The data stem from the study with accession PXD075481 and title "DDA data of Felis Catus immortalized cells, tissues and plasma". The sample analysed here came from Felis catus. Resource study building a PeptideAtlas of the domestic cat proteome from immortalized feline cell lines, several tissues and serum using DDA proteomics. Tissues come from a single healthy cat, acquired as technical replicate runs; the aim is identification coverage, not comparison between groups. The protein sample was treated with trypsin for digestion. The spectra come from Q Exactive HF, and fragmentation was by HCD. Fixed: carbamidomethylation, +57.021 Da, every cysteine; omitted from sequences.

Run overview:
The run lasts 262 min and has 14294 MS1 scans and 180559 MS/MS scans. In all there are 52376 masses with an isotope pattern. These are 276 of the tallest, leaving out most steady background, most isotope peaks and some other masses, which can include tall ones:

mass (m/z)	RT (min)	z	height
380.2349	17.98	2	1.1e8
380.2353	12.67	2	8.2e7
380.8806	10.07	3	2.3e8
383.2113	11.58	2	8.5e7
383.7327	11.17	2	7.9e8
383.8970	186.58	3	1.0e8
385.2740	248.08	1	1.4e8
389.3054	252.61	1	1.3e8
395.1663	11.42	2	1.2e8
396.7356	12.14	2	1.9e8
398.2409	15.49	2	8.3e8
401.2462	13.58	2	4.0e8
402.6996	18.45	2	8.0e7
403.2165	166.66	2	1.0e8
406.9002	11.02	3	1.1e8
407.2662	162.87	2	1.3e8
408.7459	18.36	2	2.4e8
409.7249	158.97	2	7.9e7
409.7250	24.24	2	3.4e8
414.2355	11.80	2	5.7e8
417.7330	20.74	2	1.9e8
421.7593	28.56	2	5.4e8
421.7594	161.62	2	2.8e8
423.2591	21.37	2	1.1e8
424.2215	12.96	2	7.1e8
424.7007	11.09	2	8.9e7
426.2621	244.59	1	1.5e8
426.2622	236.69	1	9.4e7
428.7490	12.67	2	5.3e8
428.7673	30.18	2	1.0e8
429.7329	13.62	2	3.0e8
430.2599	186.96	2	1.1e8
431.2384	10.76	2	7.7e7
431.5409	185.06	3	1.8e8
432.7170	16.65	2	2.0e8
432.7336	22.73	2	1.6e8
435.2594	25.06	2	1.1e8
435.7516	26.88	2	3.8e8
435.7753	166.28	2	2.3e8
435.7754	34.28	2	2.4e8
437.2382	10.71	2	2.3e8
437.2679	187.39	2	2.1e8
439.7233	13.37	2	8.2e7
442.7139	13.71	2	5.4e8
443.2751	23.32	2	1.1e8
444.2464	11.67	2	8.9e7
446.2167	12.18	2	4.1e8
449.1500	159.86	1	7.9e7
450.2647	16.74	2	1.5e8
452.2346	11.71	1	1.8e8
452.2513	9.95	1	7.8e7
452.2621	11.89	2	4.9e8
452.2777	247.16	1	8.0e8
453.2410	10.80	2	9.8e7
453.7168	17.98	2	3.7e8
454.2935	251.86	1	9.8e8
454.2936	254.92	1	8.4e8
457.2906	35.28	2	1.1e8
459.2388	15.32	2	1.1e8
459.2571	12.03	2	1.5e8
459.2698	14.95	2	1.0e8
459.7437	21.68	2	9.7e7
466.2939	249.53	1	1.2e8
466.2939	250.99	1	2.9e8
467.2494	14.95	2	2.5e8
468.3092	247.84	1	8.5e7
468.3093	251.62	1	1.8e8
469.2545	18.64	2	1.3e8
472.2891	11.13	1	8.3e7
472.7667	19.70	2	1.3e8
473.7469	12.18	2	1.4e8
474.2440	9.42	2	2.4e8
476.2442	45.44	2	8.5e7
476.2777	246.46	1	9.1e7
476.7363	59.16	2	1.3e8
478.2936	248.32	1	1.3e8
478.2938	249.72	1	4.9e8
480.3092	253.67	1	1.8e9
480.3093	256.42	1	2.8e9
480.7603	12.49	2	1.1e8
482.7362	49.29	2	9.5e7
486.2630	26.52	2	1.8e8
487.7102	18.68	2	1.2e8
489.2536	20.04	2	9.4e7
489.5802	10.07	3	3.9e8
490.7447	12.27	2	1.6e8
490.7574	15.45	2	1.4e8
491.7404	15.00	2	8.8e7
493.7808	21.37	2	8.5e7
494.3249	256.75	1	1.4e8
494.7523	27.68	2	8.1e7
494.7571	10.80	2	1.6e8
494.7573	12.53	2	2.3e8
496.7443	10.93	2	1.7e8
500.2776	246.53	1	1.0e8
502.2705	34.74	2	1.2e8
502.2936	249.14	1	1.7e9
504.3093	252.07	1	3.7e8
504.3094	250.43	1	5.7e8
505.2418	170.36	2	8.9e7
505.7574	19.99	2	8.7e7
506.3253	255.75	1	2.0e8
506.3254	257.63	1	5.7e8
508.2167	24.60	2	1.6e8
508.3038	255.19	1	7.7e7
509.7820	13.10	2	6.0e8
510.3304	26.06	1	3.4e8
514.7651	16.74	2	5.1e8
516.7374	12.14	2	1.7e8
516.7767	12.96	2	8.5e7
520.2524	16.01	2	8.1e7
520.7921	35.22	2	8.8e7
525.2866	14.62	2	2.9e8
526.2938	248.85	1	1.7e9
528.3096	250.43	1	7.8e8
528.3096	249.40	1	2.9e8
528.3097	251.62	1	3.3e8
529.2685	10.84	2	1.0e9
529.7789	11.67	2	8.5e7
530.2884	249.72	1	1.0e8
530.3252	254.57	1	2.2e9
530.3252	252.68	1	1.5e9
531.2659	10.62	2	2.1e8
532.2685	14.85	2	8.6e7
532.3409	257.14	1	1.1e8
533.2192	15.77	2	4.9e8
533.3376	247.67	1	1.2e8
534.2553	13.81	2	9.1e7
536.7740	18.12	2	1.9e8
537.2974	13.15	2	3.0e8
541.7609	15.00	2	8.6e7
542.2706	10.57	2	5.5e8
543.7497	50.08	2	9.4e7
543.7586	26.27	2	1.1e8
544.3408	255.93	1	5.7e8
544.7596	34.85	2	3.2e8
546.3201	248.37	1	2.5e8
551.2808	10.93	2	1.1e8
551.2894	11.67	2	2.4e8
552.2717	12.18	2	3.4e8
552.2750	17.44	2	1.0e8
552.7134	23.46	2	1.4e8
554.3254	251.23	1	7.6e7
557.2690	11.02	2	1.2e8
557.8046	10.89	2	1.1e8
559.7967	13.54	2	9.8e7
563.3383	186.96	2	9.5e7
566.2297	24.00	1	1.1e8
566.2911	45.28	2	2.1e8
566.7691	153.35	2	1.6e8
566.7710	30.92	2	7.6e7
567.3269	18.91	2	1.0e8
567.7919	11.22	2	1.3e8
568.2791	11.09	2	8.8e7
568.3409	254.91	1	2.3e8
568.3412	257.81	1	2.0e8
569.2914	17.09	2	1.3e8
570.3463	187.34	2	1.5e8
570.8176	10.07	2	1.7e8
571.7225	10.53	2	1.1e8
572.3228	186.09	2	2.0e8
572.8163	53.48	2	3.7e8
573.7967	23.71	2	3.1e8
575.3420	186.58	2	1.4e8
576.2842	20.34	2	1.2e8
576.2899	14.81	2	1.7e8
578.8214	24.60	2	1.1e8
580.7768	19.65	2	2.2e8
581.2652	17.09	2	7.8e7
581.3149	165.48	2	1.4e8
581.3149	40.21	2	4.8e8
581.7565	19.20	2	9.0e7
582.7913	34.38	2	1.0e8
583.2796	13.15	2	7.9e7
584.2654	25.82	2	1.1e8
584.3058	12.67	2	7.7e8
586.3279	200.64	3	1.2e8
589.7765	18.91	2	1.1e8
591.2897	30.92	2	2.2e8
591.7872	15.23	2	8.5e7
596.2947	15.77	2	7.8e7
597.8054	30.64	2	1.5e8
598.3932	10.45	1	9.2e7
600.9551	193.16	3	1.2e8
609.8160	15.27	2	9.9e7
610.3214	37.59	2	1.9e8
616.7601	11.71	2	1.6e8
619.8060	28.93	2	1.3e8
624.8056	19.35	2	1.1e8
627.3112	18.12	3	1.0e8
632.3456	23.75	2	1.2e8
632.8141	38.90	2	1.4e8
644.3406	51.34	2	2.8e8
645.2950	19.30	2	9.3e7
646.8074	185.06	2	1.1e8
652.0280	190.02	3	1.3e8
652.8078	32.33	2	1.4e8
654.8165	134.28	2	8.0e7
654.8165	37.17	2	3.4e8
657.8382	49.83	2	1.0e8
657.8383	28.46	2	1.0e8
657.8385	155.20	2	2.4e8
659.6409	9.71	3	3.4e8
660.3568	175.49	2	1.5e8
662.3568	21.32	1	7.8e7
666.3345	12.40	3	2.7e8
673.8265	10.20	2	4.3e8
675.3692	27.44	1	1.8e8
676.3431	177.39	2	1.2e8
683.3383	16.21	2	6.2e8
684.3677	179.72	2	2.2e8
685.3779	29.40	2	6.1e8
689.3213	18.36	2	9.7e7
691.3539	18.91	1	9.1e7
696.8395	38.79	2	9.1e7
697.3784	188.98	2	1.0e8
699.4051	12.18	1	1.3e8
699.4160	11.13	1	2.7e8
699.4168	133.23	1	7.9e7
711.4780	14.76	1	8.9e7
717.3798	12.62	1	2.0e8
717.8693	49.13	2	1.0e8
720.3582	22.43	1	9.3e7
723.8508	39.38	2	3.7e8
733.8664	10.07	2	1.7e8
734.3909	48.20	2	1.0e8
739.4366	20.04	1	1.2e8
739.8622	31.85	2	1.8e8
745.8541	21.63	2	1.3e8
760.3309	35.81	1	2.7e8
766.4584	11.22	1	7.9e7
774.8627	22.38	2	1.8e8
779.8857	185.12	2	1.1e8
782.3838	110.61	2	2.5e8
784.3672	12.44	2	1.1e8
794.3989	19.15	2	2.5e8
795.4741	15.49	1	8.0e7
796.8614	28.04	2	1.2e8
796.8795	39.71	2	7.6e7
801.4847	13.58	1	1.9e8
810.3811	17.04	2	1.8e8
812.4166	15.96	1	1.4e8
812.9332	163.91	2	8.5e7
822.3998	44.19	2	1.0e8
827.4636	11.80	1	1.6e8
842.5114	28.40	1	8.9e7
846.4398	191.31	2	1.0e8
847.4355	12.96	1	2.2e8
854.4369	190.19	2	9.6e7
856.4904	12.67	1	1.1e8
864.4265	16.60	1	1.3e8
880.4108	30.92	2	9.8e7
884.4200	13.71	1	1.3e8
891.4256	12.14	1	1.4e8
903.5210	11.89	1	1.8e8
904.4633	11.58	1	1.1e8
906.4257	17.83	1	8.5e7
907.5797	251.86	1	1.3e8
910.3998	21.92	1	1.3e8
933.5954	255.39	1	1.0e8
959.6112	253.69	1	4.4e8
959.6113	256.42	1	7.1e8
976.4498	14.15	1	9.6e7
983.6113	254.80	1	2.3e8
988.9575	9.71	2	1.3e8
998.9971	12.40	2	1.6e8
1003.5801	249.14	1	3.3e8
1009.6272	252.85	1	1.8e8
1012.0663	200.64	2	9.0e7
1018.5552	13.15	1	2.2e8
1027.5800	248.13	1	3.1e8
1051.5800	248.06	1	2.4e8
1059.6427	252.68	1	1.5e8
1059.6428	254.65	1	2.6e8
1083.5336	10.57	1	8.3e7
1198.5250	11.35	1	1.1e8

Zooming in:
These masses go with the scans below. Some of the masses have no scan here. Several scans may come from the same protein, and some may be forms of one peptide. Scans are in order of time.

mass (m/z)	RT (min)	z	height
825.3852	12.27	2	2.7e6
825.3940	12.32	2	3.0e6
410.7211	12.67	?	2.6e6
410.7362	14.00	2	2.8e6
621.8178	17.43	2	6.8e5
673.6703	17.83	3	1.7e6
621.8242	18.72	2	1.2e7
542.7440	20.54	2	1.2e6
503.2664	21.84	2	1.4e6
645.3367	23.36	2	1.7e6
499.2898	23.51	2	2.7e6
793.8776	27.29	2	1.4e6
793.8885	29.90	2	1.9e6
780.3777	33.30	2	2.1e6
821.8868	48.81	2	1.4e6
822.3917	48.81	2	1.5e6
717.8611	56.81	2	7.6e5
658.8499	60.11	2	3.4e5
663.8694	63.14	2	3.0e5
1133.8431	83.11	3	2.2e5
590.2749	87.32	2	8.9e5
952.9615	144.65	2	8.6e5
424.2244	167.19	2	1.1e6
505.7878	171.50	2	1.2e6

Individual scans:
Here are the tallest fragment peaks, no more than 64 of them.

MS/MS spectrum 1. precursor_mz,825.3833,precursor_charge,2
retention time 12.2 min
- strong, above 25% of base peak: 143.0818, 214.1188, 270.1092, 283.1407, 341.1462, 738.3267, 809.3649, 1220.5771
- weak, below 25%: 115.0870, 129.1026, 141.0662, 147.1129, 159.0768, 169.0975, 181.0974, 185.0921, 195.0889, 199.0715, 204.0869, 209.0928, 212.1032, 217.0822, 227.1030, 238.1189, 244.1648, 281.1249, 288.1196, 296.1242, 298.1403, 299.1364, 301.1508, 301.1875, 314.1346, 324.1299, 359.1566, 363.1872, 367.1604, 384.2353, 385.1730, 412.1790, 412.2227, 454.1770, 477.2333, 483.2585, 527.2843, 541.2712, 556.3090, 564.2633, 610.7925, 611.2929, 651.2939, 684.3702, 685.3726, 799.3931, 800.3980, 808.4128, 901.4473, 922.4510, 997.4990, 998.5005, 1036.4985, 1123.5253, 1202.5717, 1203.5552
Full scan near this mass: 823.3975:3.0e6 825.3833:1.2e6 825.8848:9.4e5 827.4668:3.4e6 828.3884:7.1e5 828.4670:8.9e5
Suggested sequence: AAASEPSNLASSSNSEK [almost certain]
From: UBX domain-containing protein 4 (UBXN4, A0ABI7ZAM2)
Peaks accounted for: a2+ = 115.0870, y1-H2O+ = 129.1026, internal AS-H2O = 141.0662, b2+ = 143.0818, y1+ = 147.1129, internal AS = 159.0768, internal PS = 185.0921, internal SE-H2O = 199.0715, internal EP-H2O = 209.0928, b3+ = 214.1188, internal SE = 217.0822, internal EP = 227.1030, internal ASE-H2O = 270.1092, internal PSN-H2O = 281.1249, b4-H2O+ = 283.1407, internal ASE = 288.1196, internal SEP-H2O = 296.1242, internal PSN = 299.1364, b4+ = 301.1508, internal SEP = 314.1346, internal AASE = 359.1566, y3+ = 363.1872, internal ASEP = 385.1730, b5-H2O+ = 412.1790, internal PSNL = 412.2227, y4+ = 477.2333, internal PSNLA = 483.2585, y5+ = 564.2633, y12++ = 610.7925, y12++ M+1 = 611.2929, y6+ = 651.2939, y7+ = 738.3267, y8+ = 809.3649, y9+ = 922.4510, y10+ = 1036.4985, y11+ = 1123.5253, y12-H2O+ = 1202.5717, y12-NH3+ = 1203.5552, y12+ = 1220.5771

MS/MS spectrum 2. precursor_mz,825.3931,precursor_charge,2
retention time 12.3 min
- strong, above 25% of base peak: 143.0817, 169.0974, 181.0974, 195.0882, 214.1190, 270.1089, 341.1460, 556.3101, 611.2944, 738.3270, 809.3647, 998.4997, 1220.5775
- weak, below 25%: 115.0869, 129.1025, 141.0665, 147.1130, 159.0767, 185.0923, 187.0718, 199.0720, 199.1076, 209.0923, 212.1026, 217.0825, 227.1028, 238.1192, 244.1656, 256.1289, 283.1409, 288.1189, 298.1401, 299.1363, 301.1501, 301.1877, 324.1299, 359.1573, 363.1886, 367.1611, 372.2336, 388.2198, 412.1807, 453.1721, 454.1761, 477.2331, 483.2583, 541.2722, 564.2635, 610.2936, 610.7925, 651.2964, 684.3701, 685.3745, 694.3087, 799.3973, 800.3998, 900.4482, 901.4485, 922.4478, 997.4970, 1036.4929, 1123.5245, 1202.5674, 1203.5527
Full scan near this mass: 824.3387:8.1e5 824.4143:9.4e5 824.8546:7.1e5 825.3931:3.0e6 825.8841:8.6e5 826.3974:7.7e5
The same precursor as scan 1 and at about the same time. Recurring here: scan 1's y6+, y7+, y8+, y9+, y10+, y11+, y12+ and y12++.
Suggested sequence: AAASEPSNLASSSNSEK [almost certain]
From: UBX domain-containing protein 4 (UBXN4, A0ABI7ZAM2)
Peaks accounted for: a2+ = 115.0869, y1-H2O+ = 129.1025, internal AS-H2O = 141.0665, b2+ = 143.0817, y1+ = 147.1130, internal AS = 159.0767, internal PS = 185.0923, internal SE-H2O = 199.0720, internal EP-CO = 199.1076, internal EP-H2O = 209.0923, b3+ = 214.1190, internal SE = 217.0825, internal EP = 227.1028, internal ASE-H2O = 270.1089, b4-H2O+ = 283.1409, internal ASE = 288.1189, internal PSN = 299.1363, b4+ = 301.1501, internal AASE = 359.1573, y3+ = 363.1886, b5-H2O+ = 412.1807, y4+ = 477.2331, internal PSNLA = 483.2583, y5+ = 564.2635, y12++ = 610.7925, y6+ = 651.2964, y7+ = 738.3270, y8+ = 809.3647, y9+ = 922.4478, y10+ = 1036.4929, y11+ = 1123.5245, y12-H2O+ = 1202.5674, y12-NH3+ = 1203.5527, y12+ = 1220.5775

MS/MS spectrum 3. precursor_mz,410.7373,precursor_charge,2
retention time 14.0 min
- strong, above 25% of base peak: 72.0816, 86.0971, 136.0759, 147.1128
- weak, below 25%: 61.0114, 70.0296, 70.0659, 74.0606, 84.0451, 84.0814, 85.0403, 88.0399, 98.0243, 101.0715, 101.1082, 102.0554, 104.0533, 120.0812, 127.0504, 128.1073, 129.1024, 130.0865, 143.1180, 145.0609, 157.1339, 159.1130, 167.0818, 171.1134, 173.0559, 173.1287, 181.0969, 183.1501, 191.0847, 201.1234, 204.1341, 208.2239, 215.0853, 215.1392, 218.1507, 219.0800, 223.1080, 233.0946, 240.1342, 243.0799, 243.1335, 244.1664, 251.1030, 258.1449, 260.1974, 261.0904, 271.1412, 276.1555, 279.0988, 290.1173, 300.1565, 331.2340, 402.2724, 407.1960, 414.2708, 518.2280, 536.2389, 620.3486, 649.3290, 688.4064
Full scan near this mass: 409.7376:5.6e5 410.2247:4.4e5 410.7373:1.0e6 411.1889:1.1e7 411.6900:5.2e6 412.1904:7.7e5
Suggested sequence: VTSMALAK [more likely than not]
From: Phospholipase B-like (PLBD2, A0ABI7XRM0), if the peptide is right
Peaks accounted for: imm V = 72.0816, imm T = 74.0606, imm K-NH3 = 84.0814, imm L/I = 86.0971, imm K = 101.1082, imm M = 104.0533, y1-H2O+ = 129.1024, y1-NH3+ = 130.0865, y1+ = 147.1128, a2+ = 173.1287, b2+ = 201.1234, y2+ = 218.1507, internal SMA = 290.1173, y3+ = 331.2340, y4+ = 402.2724, y6+ = 620.3486

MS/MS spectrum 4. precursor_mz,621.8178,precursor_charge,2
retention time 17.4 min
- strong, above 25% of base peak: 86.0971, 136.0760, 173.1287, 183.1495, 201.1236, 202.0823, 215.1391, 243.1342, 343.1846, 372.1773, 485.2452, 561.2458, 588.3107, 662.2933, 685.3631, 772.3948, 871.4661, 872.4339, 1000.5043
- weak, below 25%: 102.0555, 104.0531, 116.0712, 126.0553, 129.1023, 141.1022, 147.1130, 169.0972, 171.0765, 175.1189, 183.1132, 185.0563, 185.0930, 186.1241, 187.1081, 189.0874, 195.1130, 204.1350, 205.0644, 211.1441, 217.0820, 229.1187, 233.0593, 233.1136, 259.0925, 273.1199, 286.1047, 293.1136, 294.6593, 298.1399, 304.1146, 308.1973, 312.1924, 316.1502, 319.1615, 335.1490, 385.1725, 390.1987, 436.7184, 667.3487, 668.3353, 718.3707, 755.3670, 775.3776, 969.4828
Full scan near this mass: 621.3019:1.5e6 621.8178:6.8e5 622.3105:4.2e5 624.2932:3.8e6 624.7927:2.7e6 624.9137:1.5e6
Suggested sequence: LEEVSPPASGTR [almost certain]
From: Endophilin-B2 (SH3GLB2, A0ABI8AJS0)
Peaks accounted for: imm L/I = 86.0971, imm E = 102.0555, internal PA-CO = 141.1022, internal PA = 169.0972, y1+ = 175.1189, internal SP = 185.0930, internal VS = 187.1081, internal PP = 195.1130, internal EV-CO = 201.1236, a2+ = 215.1391, internal EV = 229.1187, b2+ = 243.1342, internal EE = 259.0925, y6++ = 294.6593, internal EVS-H2O = 298.1399, internal EVS = 316.1502, y7++ = 343.1846, b3+ = 372.1773, y6+ = 588.3107, y7-H2O+ = 667.3487, y7-NH3+ = 668.3353, y7+ = 685.3631, y8-NH3+ = 755.3670, y8+ = 772.3948, y9+ = 871.4661, y10+ = 1000.5043
Probable second peptide in the scan: SNAPPITPECR (2+, m/z 621.30): b2+ = 202.0823, b3+ = 273.1199, y2+ = 335.1490, y4+ = 561.2458, y5+ = 662.2933, y6+ = 775.3776, y7+ = 872.4339, y8+ = 969.4828

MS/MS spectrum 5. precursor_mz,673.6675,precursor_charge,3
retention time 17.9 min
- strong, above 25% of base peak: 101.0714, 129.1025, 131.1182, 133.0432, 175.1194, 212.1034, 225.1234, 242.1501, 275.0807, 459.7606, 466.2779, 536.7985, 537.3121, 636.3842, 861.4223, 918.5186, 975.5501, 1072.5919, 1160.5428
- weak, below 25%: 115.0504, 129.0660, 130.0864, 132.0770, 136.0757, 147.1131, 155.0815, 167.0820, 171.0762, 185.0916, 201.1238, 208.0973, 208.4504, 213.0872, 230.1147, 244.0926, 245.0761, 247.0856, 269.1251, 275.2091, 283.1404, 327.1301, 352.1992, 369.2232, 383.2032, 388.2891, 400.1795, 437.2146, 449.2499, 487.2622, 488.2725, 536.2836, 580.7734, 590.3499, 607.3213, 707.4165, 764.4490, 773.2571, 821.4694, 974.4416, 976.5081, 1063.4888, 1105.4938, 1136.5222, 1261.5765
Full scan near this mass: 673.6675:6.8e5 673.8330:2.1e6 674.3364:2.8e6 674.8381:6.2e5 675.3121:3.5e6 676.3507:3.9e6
Suggested sequence: IQSTQTVTPNDEDSDIKK [highly likely]
From: Ras protein specific guanine nucleotide releasing factor 1 (RASGRF1, A0ABI7ZGX5)
Peaks accounted for: imm Q = 101.0714, y1-H2O+ = 129.1025, y1-NH3+ = 130.0864, y1+ = 147.1131, b2-NH3+ = 225.1234, b2+ = 242.1501, y2+ = 275.2091, y3+ = 388.2891, y10++ = 580.7734, y5+ = 590.3499, y9+ = 1063.4888, y10+ = 1160.5428, y11+ = 1261.5765
Probable second peptide in the scan: GGCPGPGGAVAPPPR (2+, m/z 673.83): b2+ = 115.0504, y1+ = 175.1194, b3+ = 275.0807, y3+ = 369.2232, y4+ = 466.2779, y5+ = 537.3121, y6+ = 636.3842, y7+ = 707.4165, y10+ = 918.5186, y12+ = 1072.5919

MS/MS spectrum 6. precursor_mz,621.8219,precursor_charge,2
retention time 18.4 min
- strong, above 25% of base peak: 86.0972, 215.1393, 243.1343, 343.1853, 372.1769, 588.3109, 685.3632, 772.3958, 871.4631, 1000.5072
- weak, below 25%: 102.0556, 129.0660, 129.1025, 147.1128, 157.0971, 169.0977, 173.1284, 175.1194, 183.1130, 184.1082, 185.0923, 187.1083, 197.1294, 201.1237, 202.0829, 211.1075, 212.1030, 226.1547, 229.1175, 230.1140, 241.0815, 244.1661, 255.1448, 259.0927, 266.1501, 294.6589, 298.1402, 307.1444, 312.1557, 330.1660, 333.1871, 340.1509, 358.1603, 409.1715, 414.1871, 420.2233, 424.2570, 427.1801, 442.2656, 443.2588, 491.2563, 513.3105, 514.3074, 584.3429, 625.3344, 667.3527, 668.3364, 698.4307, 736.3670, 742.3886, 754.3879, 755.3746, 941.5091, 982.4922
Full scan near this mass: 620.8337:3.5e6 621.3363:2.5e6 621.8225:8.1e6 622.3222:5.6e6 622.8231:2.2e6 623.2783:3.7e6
Same precursor as scan 4. Recurring here: scan 4's y1+, y6+, y6++, y7+, y7++, y8+, y9+ and y10+.
Suggested sequence: LEEVSPPASGTR [almost certain]
From: Endophilin-B2 (SH3GLB2, A0ABI8AJS0)
Peaks accounted for: imm L/I = 86.0972, imm E = 102.0556, internal SP-CO = 157.0971, internal PA = 169.0977, y1+ = 175.1194, internal SP = 185.0923, internal VS = 187.1083, internal EV-CO = 201.1237, internal EV-H2O = 211.1075, a2+ = 215.1393, internal EV = 229.1175, internal EE-H2O = 241.0815, b2+ = 243.1343, internal EE = 259.0927, internal PPA = 266.1501, y6++ = 294.6589, y3+ = 333.1871, internal EEV-H2O = 340.1509, y7++ = 343.1853, internal EEV = 358.1603, b3+ = 372.1769, y4+ = 420.2233, y5+ = 491.2563, y6+ = 588.3109, y7-H2O+ = 667.3527, y7-NH3+ = 668.3364, y7+ = 685.3632, y8-H2O+ = 754.3879, y8-NH3+ = 755.3746, y8+ = 772.3958, y9+ = 871.4631, y10-H2O+ = 982.4922, y10+ = 1000.5072

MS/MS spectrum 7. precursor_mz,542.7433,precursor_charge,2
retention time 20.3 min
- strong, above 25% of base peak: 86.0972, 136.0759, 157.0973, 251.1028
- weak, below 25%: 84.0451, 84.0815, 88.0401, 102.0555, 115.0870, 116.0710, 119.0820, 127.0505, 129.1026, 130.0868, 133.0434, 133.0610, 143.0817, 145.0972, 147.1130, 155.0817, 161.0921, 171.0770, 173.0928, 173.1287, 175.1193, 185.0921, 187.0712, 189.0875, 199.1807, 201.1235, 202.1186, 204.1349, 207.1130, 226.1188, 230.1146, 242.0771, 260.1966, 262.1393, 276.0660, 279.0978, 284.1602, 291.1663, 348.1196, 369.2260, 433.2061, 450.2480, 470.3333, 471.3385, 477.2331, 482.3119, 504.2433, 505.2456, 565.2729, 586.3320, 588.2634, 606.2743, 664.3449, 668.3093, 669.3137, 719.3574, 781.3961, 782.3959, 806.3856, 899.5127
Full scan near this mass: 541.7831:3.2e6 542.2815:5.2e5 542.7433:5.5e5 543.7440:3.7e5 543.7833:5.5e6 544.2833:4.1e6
Suggested sequence: DYSLEGESGK [almost certain]
From: Signal recognition particle subunit SRP68 (SRP68, A0ABI7XYM5)
Peaks accounted for: imm E-H2O = 84.0451, imm K-NH3 = 84.0815, imm L/I = 86.0972, a1+ = 88.0401, imm E = 102.0555, y1-H2O+ = 129.1026, y1-NH3+ = 130.0868, imm Y = 136.0759, y1+ = 147.1130, internal SL-CO = 173.1287, internal EG = 187.0712, internal SL = 201.1235, y2+ = 204.1349, y5-H2O++ = 230.1146, a2+ = 251.1028, b2+ = 279.0978, y3+ = 291.1663, b3-H2O+ = 348.1196, y5+ = 477.2331, y6-H2O+ = 588.2634, y6+ = 606.2743, y7+ = 719.3574, y8+ = 806.3856

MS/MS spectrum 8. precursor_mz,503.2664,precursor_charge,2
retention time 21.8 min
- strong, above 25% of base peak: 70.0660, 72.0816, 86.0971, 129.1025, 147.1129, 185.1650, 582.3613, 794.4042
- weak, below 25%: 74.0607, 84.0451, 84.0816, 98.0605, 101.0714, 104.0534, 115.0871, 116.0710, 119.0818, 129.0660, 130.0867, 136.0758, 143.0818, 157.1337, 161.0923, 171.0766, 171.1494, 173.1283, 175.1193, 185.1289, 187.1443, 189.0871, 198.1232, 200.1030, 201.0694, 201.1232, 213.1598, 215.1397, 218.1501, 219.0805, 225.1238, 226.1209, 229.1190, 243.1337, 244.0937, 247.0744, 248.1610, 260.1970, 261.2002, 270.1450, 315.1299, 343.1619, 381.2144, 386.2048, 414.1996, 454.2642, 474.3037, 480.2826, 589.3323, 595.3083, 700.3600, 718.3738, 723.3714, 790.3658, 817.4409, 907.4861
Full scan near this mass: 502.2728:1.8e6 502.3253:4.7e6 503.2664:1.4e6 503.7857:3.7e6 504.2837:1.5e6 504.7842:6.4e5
Suggested sequence: STVEDSIVR [almost certain]
From: Cullin-5 (CUL5, G1FQD7)
Peaks accounted for: imm V = 72.0816, imm T = 74.0607, imm E-H2O = 84.0451, imm L/I = 86.0971, a2+ = 161.0923, b2-H2O+ = 171.0766, y1+ = 175.1193, b2+ = 189.0871, b3-H2O+ = 270.1450, y4+ = 474.3037, y5+ = 589.3323, y6-H2O+ = 700.3600, y6+ = 718.3738, y7+ = 817.4409
Probable second peptide in the scan: VLAQDVYAK (2+, m/z 503.78): y1+ = 147.1129, b2+ = 213.1598, y2+ = 218.1501, y3+ = 381.2144, y4+ = 480.2826, y5+ = 595.3083, y6+ = 723.3714, y7+ = 794.4042, y8+ = 907.4861

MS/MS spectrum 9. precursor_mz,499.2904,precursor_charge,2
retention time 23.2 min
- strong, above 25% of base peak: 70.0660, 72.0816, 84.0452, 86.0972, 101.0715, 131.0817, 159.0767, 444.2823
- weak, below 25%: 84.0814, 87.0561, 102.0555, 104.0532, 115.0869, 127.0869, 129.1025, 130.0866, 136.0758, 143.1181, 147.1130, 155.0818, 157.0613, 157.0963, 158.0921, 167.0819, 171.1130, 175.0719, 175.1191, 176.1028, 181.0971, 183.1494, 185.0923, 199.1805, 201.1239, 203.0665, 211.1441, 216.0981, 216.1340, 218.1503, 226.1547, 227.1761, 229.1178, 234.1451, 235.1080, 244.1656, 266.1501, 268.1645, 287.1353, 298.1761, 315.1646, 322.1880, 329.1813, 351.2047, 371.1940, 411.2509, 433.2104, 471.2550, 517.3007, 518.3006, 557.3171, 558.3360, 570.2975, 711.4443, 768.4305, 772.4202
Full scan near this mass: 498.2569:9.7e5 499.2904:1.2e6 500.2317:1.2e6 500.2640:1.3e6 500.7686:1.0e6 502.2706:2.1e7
Suggested sequence: SAQPGIPLSK [almost certain]
From: ArfGAP with SH3 domain, ankyrin repeat and PH domain 2 (ASAP2, A0ABI7VQ32)
Peaks accounted for: imm P = 70.0660, imm Q-NH3 = 84.0452, imm K-NH3 = 84.0814, imm L/I = 86.0972, imm Q = 101.0715, internal PG-CO = 127.0869, y1-H2O+ = 129.1025, y1-NH3+ = 130.0866, a2+ = 131.0817, internal GI-CO = 143.1181, y1+ = 147.1130, internal PG = 155.0818, b2+ = 159.0767, internal GI = 171.1130, internal IP-CO = 183.1494, internal LS = 201.1239, internal IP = 211.1441, y2-H2O+ = 216.1340, y2+ = 234.1451, internal PGI = 268.1645, b3+ = 287.1353, internal PLS = 298.1761, y8-H2O++ = 411.2509, y4+ = 444.2823, y7+ = 711.4443

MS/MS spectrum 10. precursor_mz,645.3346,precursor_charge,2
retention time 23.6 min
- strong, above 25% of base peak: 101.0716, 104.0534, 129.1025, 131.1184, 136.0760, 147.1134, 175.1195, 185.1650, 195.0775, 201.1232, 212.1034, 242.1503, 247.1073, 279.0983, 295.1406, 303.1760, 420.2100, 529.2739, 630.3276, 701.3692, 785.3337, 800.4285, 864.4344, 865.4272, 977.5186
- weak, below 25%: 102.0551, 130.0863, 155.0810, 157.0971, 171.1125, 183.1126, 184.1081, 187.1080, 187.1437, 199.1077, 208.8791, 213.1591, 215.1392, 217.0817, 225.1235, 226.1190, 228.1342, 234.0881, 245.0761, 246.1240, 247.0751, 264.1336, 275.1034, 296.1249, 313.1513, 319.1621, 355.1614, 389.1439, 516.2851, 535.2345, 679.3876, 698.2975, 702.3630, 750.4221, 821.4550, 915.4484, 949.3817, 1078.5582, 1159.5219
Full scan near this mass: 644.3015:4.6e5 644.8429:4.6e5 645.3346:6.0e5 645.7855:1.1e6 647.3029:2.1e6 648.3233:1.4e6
Suggested sequence: NPTLYANNVQR [almost certain]
From: Phospholipid/glycerol acyltransferase domain-containing protein (LPCAT4, A0ABI7ZAG9)
Peaks accounted for: imm Q = 101.0716, imm Y = 136.0760, y1+ = 175.1195, a2+ = 184.1081, b2-NH3+ = 195.0775, b2+ = 212.1034, b3-H2O+ = 295.1406, b3-NH3+ = 296.1249, y2+ = 303.1760, b3+ = 313.1513, y4+ = 516.2851, y5+ = 630.3276, y6+ = 701.3692, y7+ = 864.4344, y8+ = 977.5186, y9+ = 1078.5582
Probable second peptide in the scan: QYDVSYDTGDK (2+, m/z 645.78): y1+ = 147.1134, y3+ = 319.1621, y4+ = 420.2100, y5+ = 535.2345, y6+ = 698.2975, y7+ = 785.3337

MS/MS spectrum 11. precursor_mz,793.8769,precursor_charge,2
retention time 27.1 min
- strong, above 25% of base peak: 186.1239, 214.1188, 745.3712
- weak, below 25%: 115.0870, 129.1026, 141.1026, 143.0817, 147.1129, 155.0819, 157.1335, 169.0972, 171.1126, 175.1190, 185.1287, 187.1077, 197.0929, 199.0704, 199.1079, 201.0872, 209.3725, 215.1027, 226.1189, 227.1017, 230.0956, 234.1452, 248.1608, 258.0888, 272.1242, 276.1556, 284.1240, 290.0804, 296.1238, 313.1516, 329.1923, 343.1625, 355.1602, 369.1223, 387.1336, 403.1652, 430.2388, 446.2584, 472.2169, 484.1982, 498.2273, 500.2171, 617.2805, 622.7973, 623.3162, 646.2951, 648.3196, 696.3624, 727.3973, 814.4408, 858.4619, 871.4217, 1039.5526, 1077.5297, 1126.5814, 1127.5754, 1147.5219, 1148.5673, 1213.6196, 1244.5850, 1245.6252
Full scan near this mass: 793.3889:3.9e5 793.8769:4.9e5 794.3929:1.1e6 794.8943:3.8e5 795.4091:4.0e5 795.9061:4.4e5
Suggested sequence: NVEPCEIPPTSDTK [almost certain]
From: UBX domain-containing protein 4 (UBXN4, A0ABI7ZAM2)
Peaks accounted for: y1-H2O+ = 129.1026, y1+ = 147.1129, a2+ = 186.1239, b2-NH3+ = 197.0929, b2+ = 214.1188, y2+ = 248.1608, b3+ = 343.1625, internal EPC-H2O = 369.1223, internal EPC = 387.1336, internal CEI = 403.1652, internal PCEI = 500.2171, y11++ = 622.7973, y6+ = 648.3196, y7+ = 745.3712, y8+ = 858.4619, y10+ = 1147.5219, y11+ = 1244.5850

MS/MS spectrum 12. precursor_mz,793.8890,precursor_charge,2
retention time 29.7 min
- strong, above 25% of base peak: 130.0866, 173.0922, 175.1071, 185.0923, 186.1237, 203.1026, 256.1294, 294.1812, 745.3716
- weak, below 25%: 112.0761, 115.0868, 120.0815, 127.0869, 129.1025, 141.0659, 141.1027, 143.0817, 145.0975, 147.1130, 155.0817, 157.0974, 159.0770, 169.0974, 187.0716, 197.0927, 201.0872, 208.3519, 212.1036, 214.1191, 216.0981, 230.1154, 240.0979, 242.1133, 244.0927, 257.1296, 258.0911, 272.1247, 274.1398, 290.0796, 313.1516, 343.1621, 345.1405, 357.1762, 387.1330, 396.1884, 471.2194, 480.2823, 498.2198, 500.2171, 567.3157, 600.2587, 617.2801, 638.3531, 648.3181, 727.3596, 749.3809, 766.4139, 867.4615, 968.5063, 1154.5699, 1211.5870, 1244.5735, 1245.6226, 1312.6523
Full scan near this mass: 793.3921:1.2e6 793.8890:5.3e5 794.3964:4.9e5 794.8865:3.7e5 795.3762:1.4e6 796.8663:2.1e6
Suggested sequence: TTATGGETTQASSVFK at M+1 [highly likely]
From: Microtubule-associated protein (MAP2, A0ABI7YUH5)
Peaks accounted for: imm F = 120.0815, y1-H2O+ = 129.1025, y1-NH3+ = 130.0866, internal TG-H2O = 141.0659, internal TA-CO = 145.0975, y1+ = 147.1130, internal TA-H2O = 155.0817, internal TG = 159.0770, internal TA = 173.0922, a2+ = 175.1071, b2-H2O+ = 185.0923, internal GE = 187.0716, b2+ = 203.1026, internal TQ-H2O = 212.1036, internal TGG = 216.0981, internal TQ = 230.1154, internal GGE = 244.0927, b3-H2O+ = 256.1294, b3+ = 274.1398, y2+ = 294.1812, internal TGGE = 345.1405, b4-H2O+ = 357.1762, b6-H2O+ = 471.2194, y4+ = 480.2823, y5+ = 567.3157, b7-H2O+ = 600.2587, y6+ = 638.3531, y7-NH3+ = 749.3809, y7+ = 766.4139, y8+ = 867.4615, y9+ = 968.5063, y11+ = 1154.5699, y12+ = 1211.5870

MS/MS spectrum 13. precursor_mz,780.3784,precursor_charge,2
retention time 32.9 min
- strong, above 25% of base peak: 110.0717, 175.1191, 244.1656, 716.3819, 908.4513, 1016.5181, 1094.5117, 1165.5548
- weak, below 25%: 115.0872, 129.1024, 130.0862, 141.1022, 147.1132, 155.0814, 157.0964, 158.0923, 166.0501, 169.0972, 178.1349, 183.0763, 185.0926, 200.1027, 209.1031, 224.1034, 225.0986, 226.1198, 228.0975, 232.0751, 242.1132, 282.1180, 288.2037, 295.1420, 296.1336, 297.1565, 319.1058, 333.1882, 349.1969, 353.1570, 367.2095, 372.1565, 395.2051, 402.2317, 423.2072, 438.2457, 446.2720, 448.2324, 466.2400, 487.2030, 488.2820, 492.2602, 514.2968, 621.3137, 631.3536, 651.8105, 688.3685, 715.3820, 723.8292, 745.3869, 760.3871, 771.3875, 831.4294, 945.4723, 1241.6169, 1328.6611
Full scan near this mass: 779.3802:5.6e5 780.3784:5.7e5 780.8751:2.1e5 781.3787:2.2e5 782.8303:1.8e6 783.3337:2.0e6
Suggested sequence: ACSPQANAENAISAR [highly likely]
From: Phospholipase B-like (PLBD2, A0ABI7XRM0)
Peaks accounted for: y1-NH3+ = 158.0923, y1+ = 175.1191, b2+ = 232.0751, internal PQA = 297.1565, b3+ = 319.1058, y3+ = 333.1882, y4+ = 446.2720, y12++ = 621.3137, y6+ = 631.3536, y7+ = 760.3871, y8+ = 831.4294, y9+ = 945.4723, y10+ = 1016.5181, y12+ = 1241.6169, y13+ = 1328.6611

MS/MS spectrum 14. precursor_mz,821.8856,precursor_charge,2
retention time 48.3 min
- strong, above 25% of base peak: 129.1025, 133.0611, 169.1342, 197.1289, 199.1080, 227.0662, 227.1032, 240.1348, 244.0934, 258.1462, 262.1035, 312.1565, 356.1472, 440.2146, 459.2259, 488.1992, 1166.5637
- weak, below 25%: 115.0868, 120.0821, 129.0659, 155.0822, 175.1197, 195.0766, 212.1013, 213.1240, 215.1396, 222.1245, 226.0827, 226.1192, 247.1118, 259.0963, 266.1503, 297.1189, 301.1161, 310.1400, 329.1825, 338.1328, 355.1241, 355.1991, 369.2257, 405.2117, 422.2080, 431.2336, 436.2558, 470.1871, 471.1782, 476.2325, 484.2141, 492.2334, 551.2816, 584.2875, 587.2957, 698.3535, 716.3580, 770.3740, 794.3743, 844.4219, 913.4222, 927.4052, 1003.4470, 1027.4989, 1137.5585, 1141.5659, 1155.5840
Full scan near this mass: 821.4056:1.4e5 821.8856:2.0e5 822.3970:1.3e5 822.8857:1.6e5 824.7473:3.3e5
Suggested sequence: EKPVDFPVDQPEEN [almost certain]
From: DBIRD complex subunit ZNF326 (ZNF326, A0ABI7Z316)
Peaks accounted for: imm F = 120.0821, y1+ = 133.0611, b2-H2O+ = 240.1348, y2-H2O+ = 244.0934, b2+ = 258.1462, y2+ = 262.1035, internal PVD = 312.1565, internal PEE-H2O = 338.1328, b3+ = 355.1991, internal PEE = 356.1472, b4-H2O+ = 436.2558, internal PVDQ = 440.2146, internal PVDF = 459.2259, y4-H2O+ = 470.1871, y4-NH3+ = 471.1782, y4+ = 488.1992, b5-H2O+ = 551.2816, b6-H2O+ = 698.3535, b6+ = 716.3580, y8+ = 927.4052, b9+ = 1027.4989, b10-H2O+ = 1137.5585, b10+ = 1155.5840

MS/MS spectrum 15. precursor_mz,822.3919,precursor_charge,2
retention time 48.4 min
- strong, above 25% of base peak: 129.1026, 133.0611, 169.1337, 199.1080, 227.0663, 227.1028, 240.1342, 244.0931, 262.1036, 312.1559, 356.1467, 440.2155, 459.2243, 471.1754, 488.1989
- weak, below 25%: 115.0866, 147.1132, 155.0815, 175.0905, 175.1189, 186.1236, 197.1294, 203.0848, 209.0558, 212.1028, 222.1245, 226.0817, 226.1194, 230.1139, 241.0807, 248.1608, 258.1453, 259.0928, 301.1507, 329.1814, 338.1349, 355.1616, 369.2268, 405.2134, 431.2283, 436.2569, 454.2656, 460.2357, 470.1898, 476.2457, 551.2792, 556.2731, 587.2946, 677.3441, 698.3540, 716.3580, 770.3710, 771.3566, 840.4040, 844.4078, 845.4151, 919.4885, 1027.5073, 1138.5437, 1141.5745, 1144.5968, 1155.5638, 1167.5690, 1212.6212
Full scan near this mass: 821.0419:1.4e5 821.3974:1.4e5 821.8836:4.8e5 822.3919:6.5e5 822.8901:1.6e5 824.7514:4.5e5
Suggested sequence: EKPVDFPVDQPEEN at M+1 [almost certain]
From: DBIRD complex subunit ZNF326 (ZNF326, A0ABI7Z316)
Peaks accounted for: y1+ = 133.0611, b2-H2O+ = 240.1342, y2-H2O+ = 244.0931, b2+ = 258.1453, y2+ = 262.1036, internal PVD = 312.1559, internal PEE-H2O = 338.1349, internal QPE = 355.1616, internal PEE = 356.1467, b4-H2O+ = 436.2569, internal PVDQ = 440.2155, b4+ = 454.2656, internal PVDF = 459.2243, y4-H2O+ = 470.1898, y4-NH3+ = 471.1754, y4+ = 488.1989, b5-H2O+ = 551.2792, internal PVDFP = 556.2731, b6-H2O+ = 698.3540, b6+ = 716.3580, b9+ = 1027.5073, b10-NH3+ = 1138.5437, b10+ = 1155.5638

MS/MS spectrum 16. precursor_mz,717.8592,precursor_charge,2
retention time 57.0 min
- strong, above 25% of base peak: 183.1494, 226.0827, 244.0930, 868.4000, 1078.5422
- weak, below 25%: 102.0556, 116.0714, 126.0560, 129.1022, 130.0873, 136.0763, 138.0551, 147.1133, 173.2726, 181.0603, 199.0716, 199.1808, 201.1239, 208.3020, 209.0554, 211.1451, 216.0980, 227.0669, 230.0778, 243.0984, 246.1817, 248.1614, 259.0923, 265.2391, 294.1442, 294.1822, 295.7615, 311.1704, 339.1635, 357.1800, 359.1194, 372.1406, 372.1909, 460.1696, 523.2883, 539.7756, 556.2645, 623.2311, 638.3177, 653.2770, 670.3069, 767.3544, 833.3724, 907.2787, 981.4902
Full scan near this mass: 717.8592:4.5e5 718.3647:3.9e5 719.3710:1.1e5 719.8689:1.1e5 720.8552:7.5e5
Suggested sequence: ENLPITEDNYVK [almost certain]
From: Enoyl reductase (ER) domain-containing protein (CRYZL1, A0ABI7YV18)
Peaks accounted for: a1+ = 102.0556, y1-H2O+ = 129.1022, y1-NH3+ = 130.0873, imm Y = 136.0763, y1+ = 147.1133, internal LP-CO = 183.1494, internal LP = 211.1451, a2+ = 216.0980, b2-H2O+ = 226.0827, b2-NH3+ = 227.0669, internal DN = 230.0778, b2+ = 244.0930, y2+ = 246.1817, b3-H2O+ = 339.1635, b3+ = 357.1800, internal EDN = 359.1194, internal TEDN = 460.1696, y4+ = 523.2883, y9++ = 539.7756, internal PITED = 556.2645, y5+ = 638.3177, internal PITEDN = 670.3069, y6+ = 767.3544, y7+ = 868.4000, y8+ = 981.4902, y9+ = 1078.5422

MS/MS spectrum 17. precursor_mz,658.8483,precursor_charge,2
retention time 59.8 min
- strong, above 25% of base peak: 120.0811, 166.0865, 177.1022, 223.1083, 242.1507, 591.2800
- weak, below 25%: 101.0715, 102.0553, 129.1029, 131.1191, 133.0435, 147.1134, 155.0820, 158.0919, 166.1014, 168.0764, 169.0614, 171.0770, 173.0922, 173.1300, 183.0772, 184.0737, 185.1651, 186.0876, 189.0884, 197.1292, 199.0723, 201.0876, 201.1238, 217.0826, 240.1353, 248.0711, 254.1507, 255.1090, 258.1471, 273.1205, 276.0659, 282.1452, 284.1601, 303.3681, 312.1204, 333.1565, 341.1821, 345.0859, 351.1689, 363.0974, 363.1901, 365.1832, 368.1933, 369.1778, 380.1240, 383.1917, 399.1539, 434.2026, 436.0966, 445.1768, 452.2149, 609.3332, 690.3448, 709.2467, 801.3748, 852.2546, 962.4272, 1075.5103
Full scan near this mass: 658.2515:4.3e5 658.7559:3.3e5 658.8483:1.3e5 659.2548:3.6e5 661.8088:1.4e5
Suggested sequence: QGSLIQVPMSEK [highly likely]
From: Ras protein specific guanine nucleotide releasing factor 1 (RASGRF1, A0ABI7ZGX5)
Peaks accounted for: a1+ = 101.0715, imm E = 102.0553, y1-H2O+ = 129.1029, y1+ = 147.1134, a2+ = 158.0919, b2-H2O+ = 168.0764, b2-NH3+ = 169.0614, b2+ = 186.0876, b3-H2O+ = 255.1090, y2-H2O+ = 258.1471, b3+ = 273.1205, y3+ = 363.1901, b4-H2O+ = 368.1933, b4-NH3+ = 369.1778, internal PMSE = 445.1768, y5+ = 591.2800, b6-H2O+ = 609.3332, y6+ = 690.3448, y7-NH3+ = 801.3748

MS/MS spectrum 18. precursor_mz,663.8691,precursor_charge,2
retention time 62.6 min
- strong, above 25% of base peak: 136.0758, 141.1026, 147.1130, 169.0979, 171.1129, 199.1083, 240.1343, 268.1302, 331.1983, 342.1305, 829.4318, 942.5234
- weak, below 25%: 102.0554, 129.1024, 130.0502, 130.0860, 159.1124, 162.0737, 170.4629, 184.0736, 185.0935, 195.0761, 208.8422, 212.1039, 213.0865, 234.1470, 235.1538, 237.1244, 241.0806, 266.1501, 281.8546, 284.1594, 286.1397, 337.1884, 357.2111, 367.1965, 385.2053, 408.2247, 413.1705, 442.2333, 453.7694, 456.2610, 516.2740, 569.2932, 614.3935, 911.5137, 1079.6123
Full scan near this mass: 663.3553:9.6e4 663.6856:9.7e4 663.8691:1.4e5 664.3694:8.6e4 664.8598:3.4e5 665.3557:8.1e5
Suggested sequence: TPSVIEALGQPSK [almost certain]
From: ArfGAP with SH3 domain, ankyrin repeat and PH domain 2 (ASAP2, A0ABI7VQ32)
Peaks accounted for: imm E = 102.0554, y1-H2O+ = 129.1024, y1-NH3+ = 130.0860, y1+ = 147.1130, a2+ = 171.1129, b2+ = 199.1083, y2+ = 234.1470, internal PSV-H2O = 266.1501, b3-H2O+ = 268.1302, internal PSV = 284.1594, b3+ = 286.1397, y3+ = 331.1983, a4+ = 357.2111, b4-H2O+ = 367.1965, b4+ = 385.2053, y4-NH3+ = 442.2333, y5+ = 516.2740, y8+ = 829.4318, y9+ = 942.5234

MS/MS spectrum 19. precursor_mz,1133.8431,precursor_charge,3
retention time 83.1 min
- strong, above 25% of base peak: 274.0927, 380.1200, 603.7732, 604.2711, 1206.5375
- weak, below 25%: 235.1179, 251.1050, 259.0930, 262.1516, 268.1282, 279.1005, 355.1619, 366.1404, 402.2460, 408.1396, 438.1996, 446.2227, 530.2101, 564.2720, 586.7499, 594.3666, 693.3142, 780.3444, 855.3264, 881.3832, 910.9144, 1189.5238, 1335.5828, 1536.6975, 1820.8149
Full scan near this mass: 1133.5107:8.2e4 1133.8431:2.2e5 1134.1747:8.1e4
Suggested sequence: GETSVAN(deam)GSPSESSVSTPSTSLEPNNTSESSQSR at M+1 [about even]; else GETSVANGSPSESSVSTPSTSLEPNNTSESSQSR at M+2 [less likely]
The 1 Da shift has two readings: isotope or deamidation.
From: UBX domain-containing protein 4 (UBXN4, A0ABI7ZAM2), if the peptide is right
Peaks accounted for (top candidate): y2+ = 262.1516, y5+ = 564.2720, y11++ = 603.7732, y11++ M+1 = 604.2711, y6+ = 693.3142, y7+ = 780.3444, y8+ = 881.3832, y17++ = 910.9144, y11-NH3+ = 1189.5238, y11+ = 1206.5375, y12+ = 1335.5828, y17+ = 1820.8149

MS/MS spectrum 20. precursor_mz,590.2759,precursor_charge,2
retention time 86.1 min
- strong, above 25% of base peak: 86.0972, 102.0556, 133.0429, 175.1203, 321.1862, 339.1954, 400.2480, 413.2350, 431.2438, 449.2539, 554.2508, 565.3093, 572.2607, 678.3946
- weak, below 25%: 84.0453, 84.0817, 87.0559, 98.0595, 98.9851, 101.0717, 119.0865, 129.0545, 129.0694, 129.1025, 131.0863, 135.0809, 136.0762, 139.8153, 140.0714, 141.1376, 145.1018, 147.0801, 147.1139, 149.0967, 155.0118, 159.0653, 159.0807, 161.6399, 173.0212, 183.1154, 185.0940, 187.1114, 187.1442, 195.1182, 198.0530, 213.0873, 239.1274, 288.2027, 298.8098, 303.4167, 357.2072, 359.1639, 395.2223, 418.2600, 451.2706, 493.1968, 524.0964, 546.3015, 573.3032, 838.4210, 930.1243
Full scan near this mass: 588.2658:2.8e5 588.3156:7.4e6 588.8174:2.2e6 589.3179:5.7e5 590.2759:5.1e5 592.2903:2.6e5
Suggested sequence: (pyro)-QTECLNYIR [almost certain]
From: Semaphorin 4D (SEMA4D, A0ABI7WTC8)
Peaks accounted for: a1+ = 84.0453, imm L/I = 86.0972, imm N = 87.0559, imm Q = 101.0717, imm E = 102.0556, imm C(cam) = 133.0429, imm Y = 136.0762, y1+ = 175.1203, a2+ = 185.0940, b2+ = 213.0873, y2+ = 288.2027, y3+ = 451.2706, y4+ = 565.3093, y5+ = 678.3946, y6+ = 838.4210

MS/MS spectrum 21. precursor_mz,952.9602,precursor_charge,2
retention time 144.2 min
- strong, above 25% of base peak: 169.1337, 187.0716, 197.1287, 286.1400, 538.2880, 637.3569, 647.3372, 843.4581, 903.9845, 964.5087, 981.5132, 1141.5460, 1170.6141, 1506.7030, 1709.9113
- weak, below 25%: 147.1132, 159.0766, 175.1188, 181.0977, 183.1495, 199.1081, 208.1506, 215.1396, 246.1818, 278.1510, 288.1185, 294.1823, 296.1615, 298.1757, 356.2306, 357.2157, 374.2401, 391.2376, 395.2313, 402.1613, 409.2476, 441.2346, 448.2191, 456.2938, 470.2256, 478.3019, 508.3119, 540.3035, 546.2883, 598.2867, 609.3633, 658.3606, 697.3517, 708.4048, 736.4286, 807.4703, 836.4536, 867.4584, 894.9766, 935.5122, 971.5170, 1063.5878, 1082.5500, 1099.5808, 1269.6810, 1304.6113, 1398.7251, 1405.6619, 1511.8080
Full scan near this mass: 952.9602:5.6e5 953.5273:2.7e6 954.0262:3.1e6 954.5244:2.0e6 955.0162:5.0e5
Suggested sequence: GEVITTYCPANNEPIAR [almost certain]
From: aldehyde dehydrogenase (NAD(+)) (ALDH7A1, A0ABI7ZXA3)
Peaks accounted for: a2+ = 159.0766, y1+ = 175.1188, b2+ = 187.0716, b3+ = 286.1400, y4+ = 456.2938, y9+ = 981.5132, y10+ = 1141.5460, y11+ = 1304.6113, y12+ = 1405.6619, y13+ = 1506.7030
Probable second peptide in the scan: VPPTLEVAQQPVTGDQVK (2+, m/z 953.52): y1+ = 147.1132, b2+ = 197.1287, y2+ = 246.1818, b3+ = 294.1823, y3+ = 374.2401, b4+ = 395.2313, b5+ = 508.3119, y5+ = 546.2883, b6+ = 637.3569, y6+ = 647.3372, b7+ = 736.4286, y8+ = 843.4581, y9+ = 971.5170, y10+ = 1099.5808, y11+ = 1170.6141, y12+ = 1269.6810, y13+ = 1398.7251, y14+ = 1511.8080, y16+ = 1709.9113

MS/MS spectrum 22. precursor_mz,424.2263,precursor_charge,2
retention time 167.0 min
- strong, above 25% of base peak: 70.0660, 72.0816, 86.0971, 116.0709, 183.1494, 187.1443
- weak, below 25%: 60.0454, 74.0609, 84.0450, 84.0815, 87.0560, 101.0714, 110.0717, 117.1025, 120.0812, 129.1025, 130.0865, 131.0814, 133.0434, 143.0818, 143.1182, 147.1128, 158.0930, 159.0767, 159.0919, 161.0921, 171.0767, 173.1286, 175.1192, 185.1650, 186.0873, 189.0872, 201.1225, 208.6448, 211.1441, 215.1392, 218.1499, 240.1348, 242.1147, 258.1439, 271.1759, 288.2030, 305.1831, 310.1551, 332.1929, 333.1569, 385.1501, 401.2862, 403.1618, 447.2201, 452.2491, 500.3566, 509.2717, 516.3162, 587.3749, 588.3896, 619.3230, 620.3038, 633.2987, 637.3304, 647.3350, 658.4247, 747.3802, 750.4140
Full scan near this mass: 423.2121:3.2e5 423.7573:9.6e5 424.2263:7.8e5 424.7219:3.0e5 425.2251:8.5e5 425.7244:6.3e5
Suggested sequence: ESNDILR at M+1 [about even]
Peaks accounted for: imm S = 60.0454, imm E-H2O = 84.0450, imm L/I = 86.0971, imm N = 87.0560, y1-NH3+ = 158.0930, y1+ = 175.1192, a2+ = 189.0872, y2-NH3+ = 271.1759, y2+ = 288.2030, y3+ = 401.2862, y4+ = 516.3162

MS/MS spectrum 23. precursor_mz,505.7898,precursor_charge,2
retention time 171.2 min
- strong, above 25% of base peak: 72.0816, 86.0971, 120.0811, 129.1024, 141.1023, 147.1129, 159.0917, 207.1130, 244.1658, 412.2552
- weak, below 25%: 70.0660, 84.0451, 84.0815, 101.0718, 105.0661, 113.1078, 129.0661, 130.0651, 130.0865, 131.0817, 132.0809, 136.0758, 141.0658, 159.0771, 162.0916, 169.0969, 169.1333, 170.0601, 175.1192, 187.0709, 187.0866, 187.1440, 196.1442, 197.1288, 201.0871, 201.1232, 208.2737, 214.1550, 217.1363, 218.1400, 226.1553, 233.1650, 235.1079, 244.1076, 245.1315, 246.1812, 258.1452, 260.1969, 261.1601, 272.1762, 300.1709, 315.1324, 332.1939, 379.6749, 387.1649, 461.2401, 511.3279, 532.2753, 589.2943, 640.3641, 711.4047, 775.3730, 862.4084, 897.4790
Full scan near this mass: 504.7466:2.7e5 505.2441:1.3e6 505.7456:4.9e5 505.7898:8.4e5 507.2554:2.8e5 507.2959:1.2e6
Suggested sequence: IWAEVPAPK [almost certain]
From: aldehyde dehydrogenase (NAD(+)) (ALDH7A1, A0ABI7ZXA3)
Peaks accounted for: imm P = 70.0660, imm V = 72.0816, imm E-H2O = 84.0451, imm K-NH3 = 84.0815, imm L/I = 86.0971, y1-H2O+ = 129.1024, y1-NH3+ = 130.0865, y1+ = 147.1129, imm W = 159.0917, y2-H2O+ = 226.1553, y2+ = 244.1658, a2+ = 272.1762, b2+ = 300.1709, internal WAE = 387.1649, y4+ = 412.2552, y5+ = 511.3279, y6+ = 640.3641, y7+ = 711.4047, y8+ = 897.4790

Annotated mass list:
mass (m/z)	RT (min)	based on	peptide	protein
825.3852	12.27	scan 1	AAASEPSNLASSSNSEK	UBXN4
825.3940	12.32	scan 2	AAASEPSNLASSSNSEK	UBXN4
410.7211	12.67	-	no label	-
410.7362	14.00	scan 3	VTSMALAK (uncertain)	PLBD2, if the peptide is right
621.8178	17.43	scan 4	LEEVSPPASGTR	SH3GLB2
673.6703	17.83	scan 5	IQSTQTVTPNDEDSDIKK	RASGRF1
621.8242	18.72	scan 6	LEEVSPPASGTR	SH3GLB2
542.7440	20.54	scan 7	DYSLEGESGK	SRP68
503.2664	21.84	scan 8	STVEDSIVR	CUL5
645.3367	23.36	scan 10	NPTLYANNVQR	LPCAT4
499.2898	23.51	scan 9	SAQPGIPLSK	ASAP2
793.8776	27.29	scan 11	NVEPCEIPPTSDTK	UBXN4
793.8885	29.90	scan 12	TTATGGETTQASSVFK at M+1	MAP2
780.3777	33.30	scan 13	ACSPQANAENAISAR	PLBD2
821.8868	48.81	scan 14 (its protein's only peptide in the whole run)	EKPVDFPVDQPEEN	ZNF326 (rests on one peptide)
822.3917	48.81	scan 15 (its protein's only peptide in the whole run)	EKPVDFPVDQPEEN at M+1	ZNF326 (rests on one peptide)
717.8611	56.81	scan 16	ENLPITEDNYVK	CRYZL1
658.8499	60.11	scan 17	QGSLIQVPMSEK	RASGRF1
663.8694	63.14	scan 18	TPSVIEALGQPSK	ASAP2
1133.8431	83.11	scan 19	GETSVAN(deam)GSPSESSVSTPSTSLEPNNTSESSQSR at M+1 (only a guess)	UBXN4, if the peptide is right
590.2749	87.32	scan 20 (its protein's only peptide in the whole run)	(pyro)-QTECLNYIR	SEMA4D (rests on one peptide)
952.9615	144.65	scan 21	GEVITTYCPANNEPIAR	ALDH7A1
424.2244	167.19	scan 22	ESNDILR at M+1 (only a guess)	-
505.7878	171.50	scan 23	IWAEVPAPK	ALDH7A1

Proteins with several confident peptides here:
- Scans 1, 2 and 11: 2 peptides of UBX domain-containing protein 4 (UBXN4, A0ABI7ZAM2). These scans cover residues 151-164 and 445-461 of its 507 residues. Scan 19 may belong here too.
- Scans 5 and 17: 2 peptides of Ras protein specific guanine nucleotide releasing factor 1 (RASGRF1, A0ABI7ZGX5). These scans cover residues 188-205 and 460-471 of its 1260 residues.
- Scans 9 and 18: 2 peptides of ArfGAP with SH3 domain, ankyrin repeat and PH domain 2 (ASAP2, A0ABI7VQ32). These scans cover residues 856-878 of its 1012 residues.
- Scans 21 and 23: 2 peptides of aldehyde dehydrogenase (NAD(+)) (ALDH7A1, A0ABI7ZXA3). These scans cover residues 138-154 and 176-184 of its 614 residues.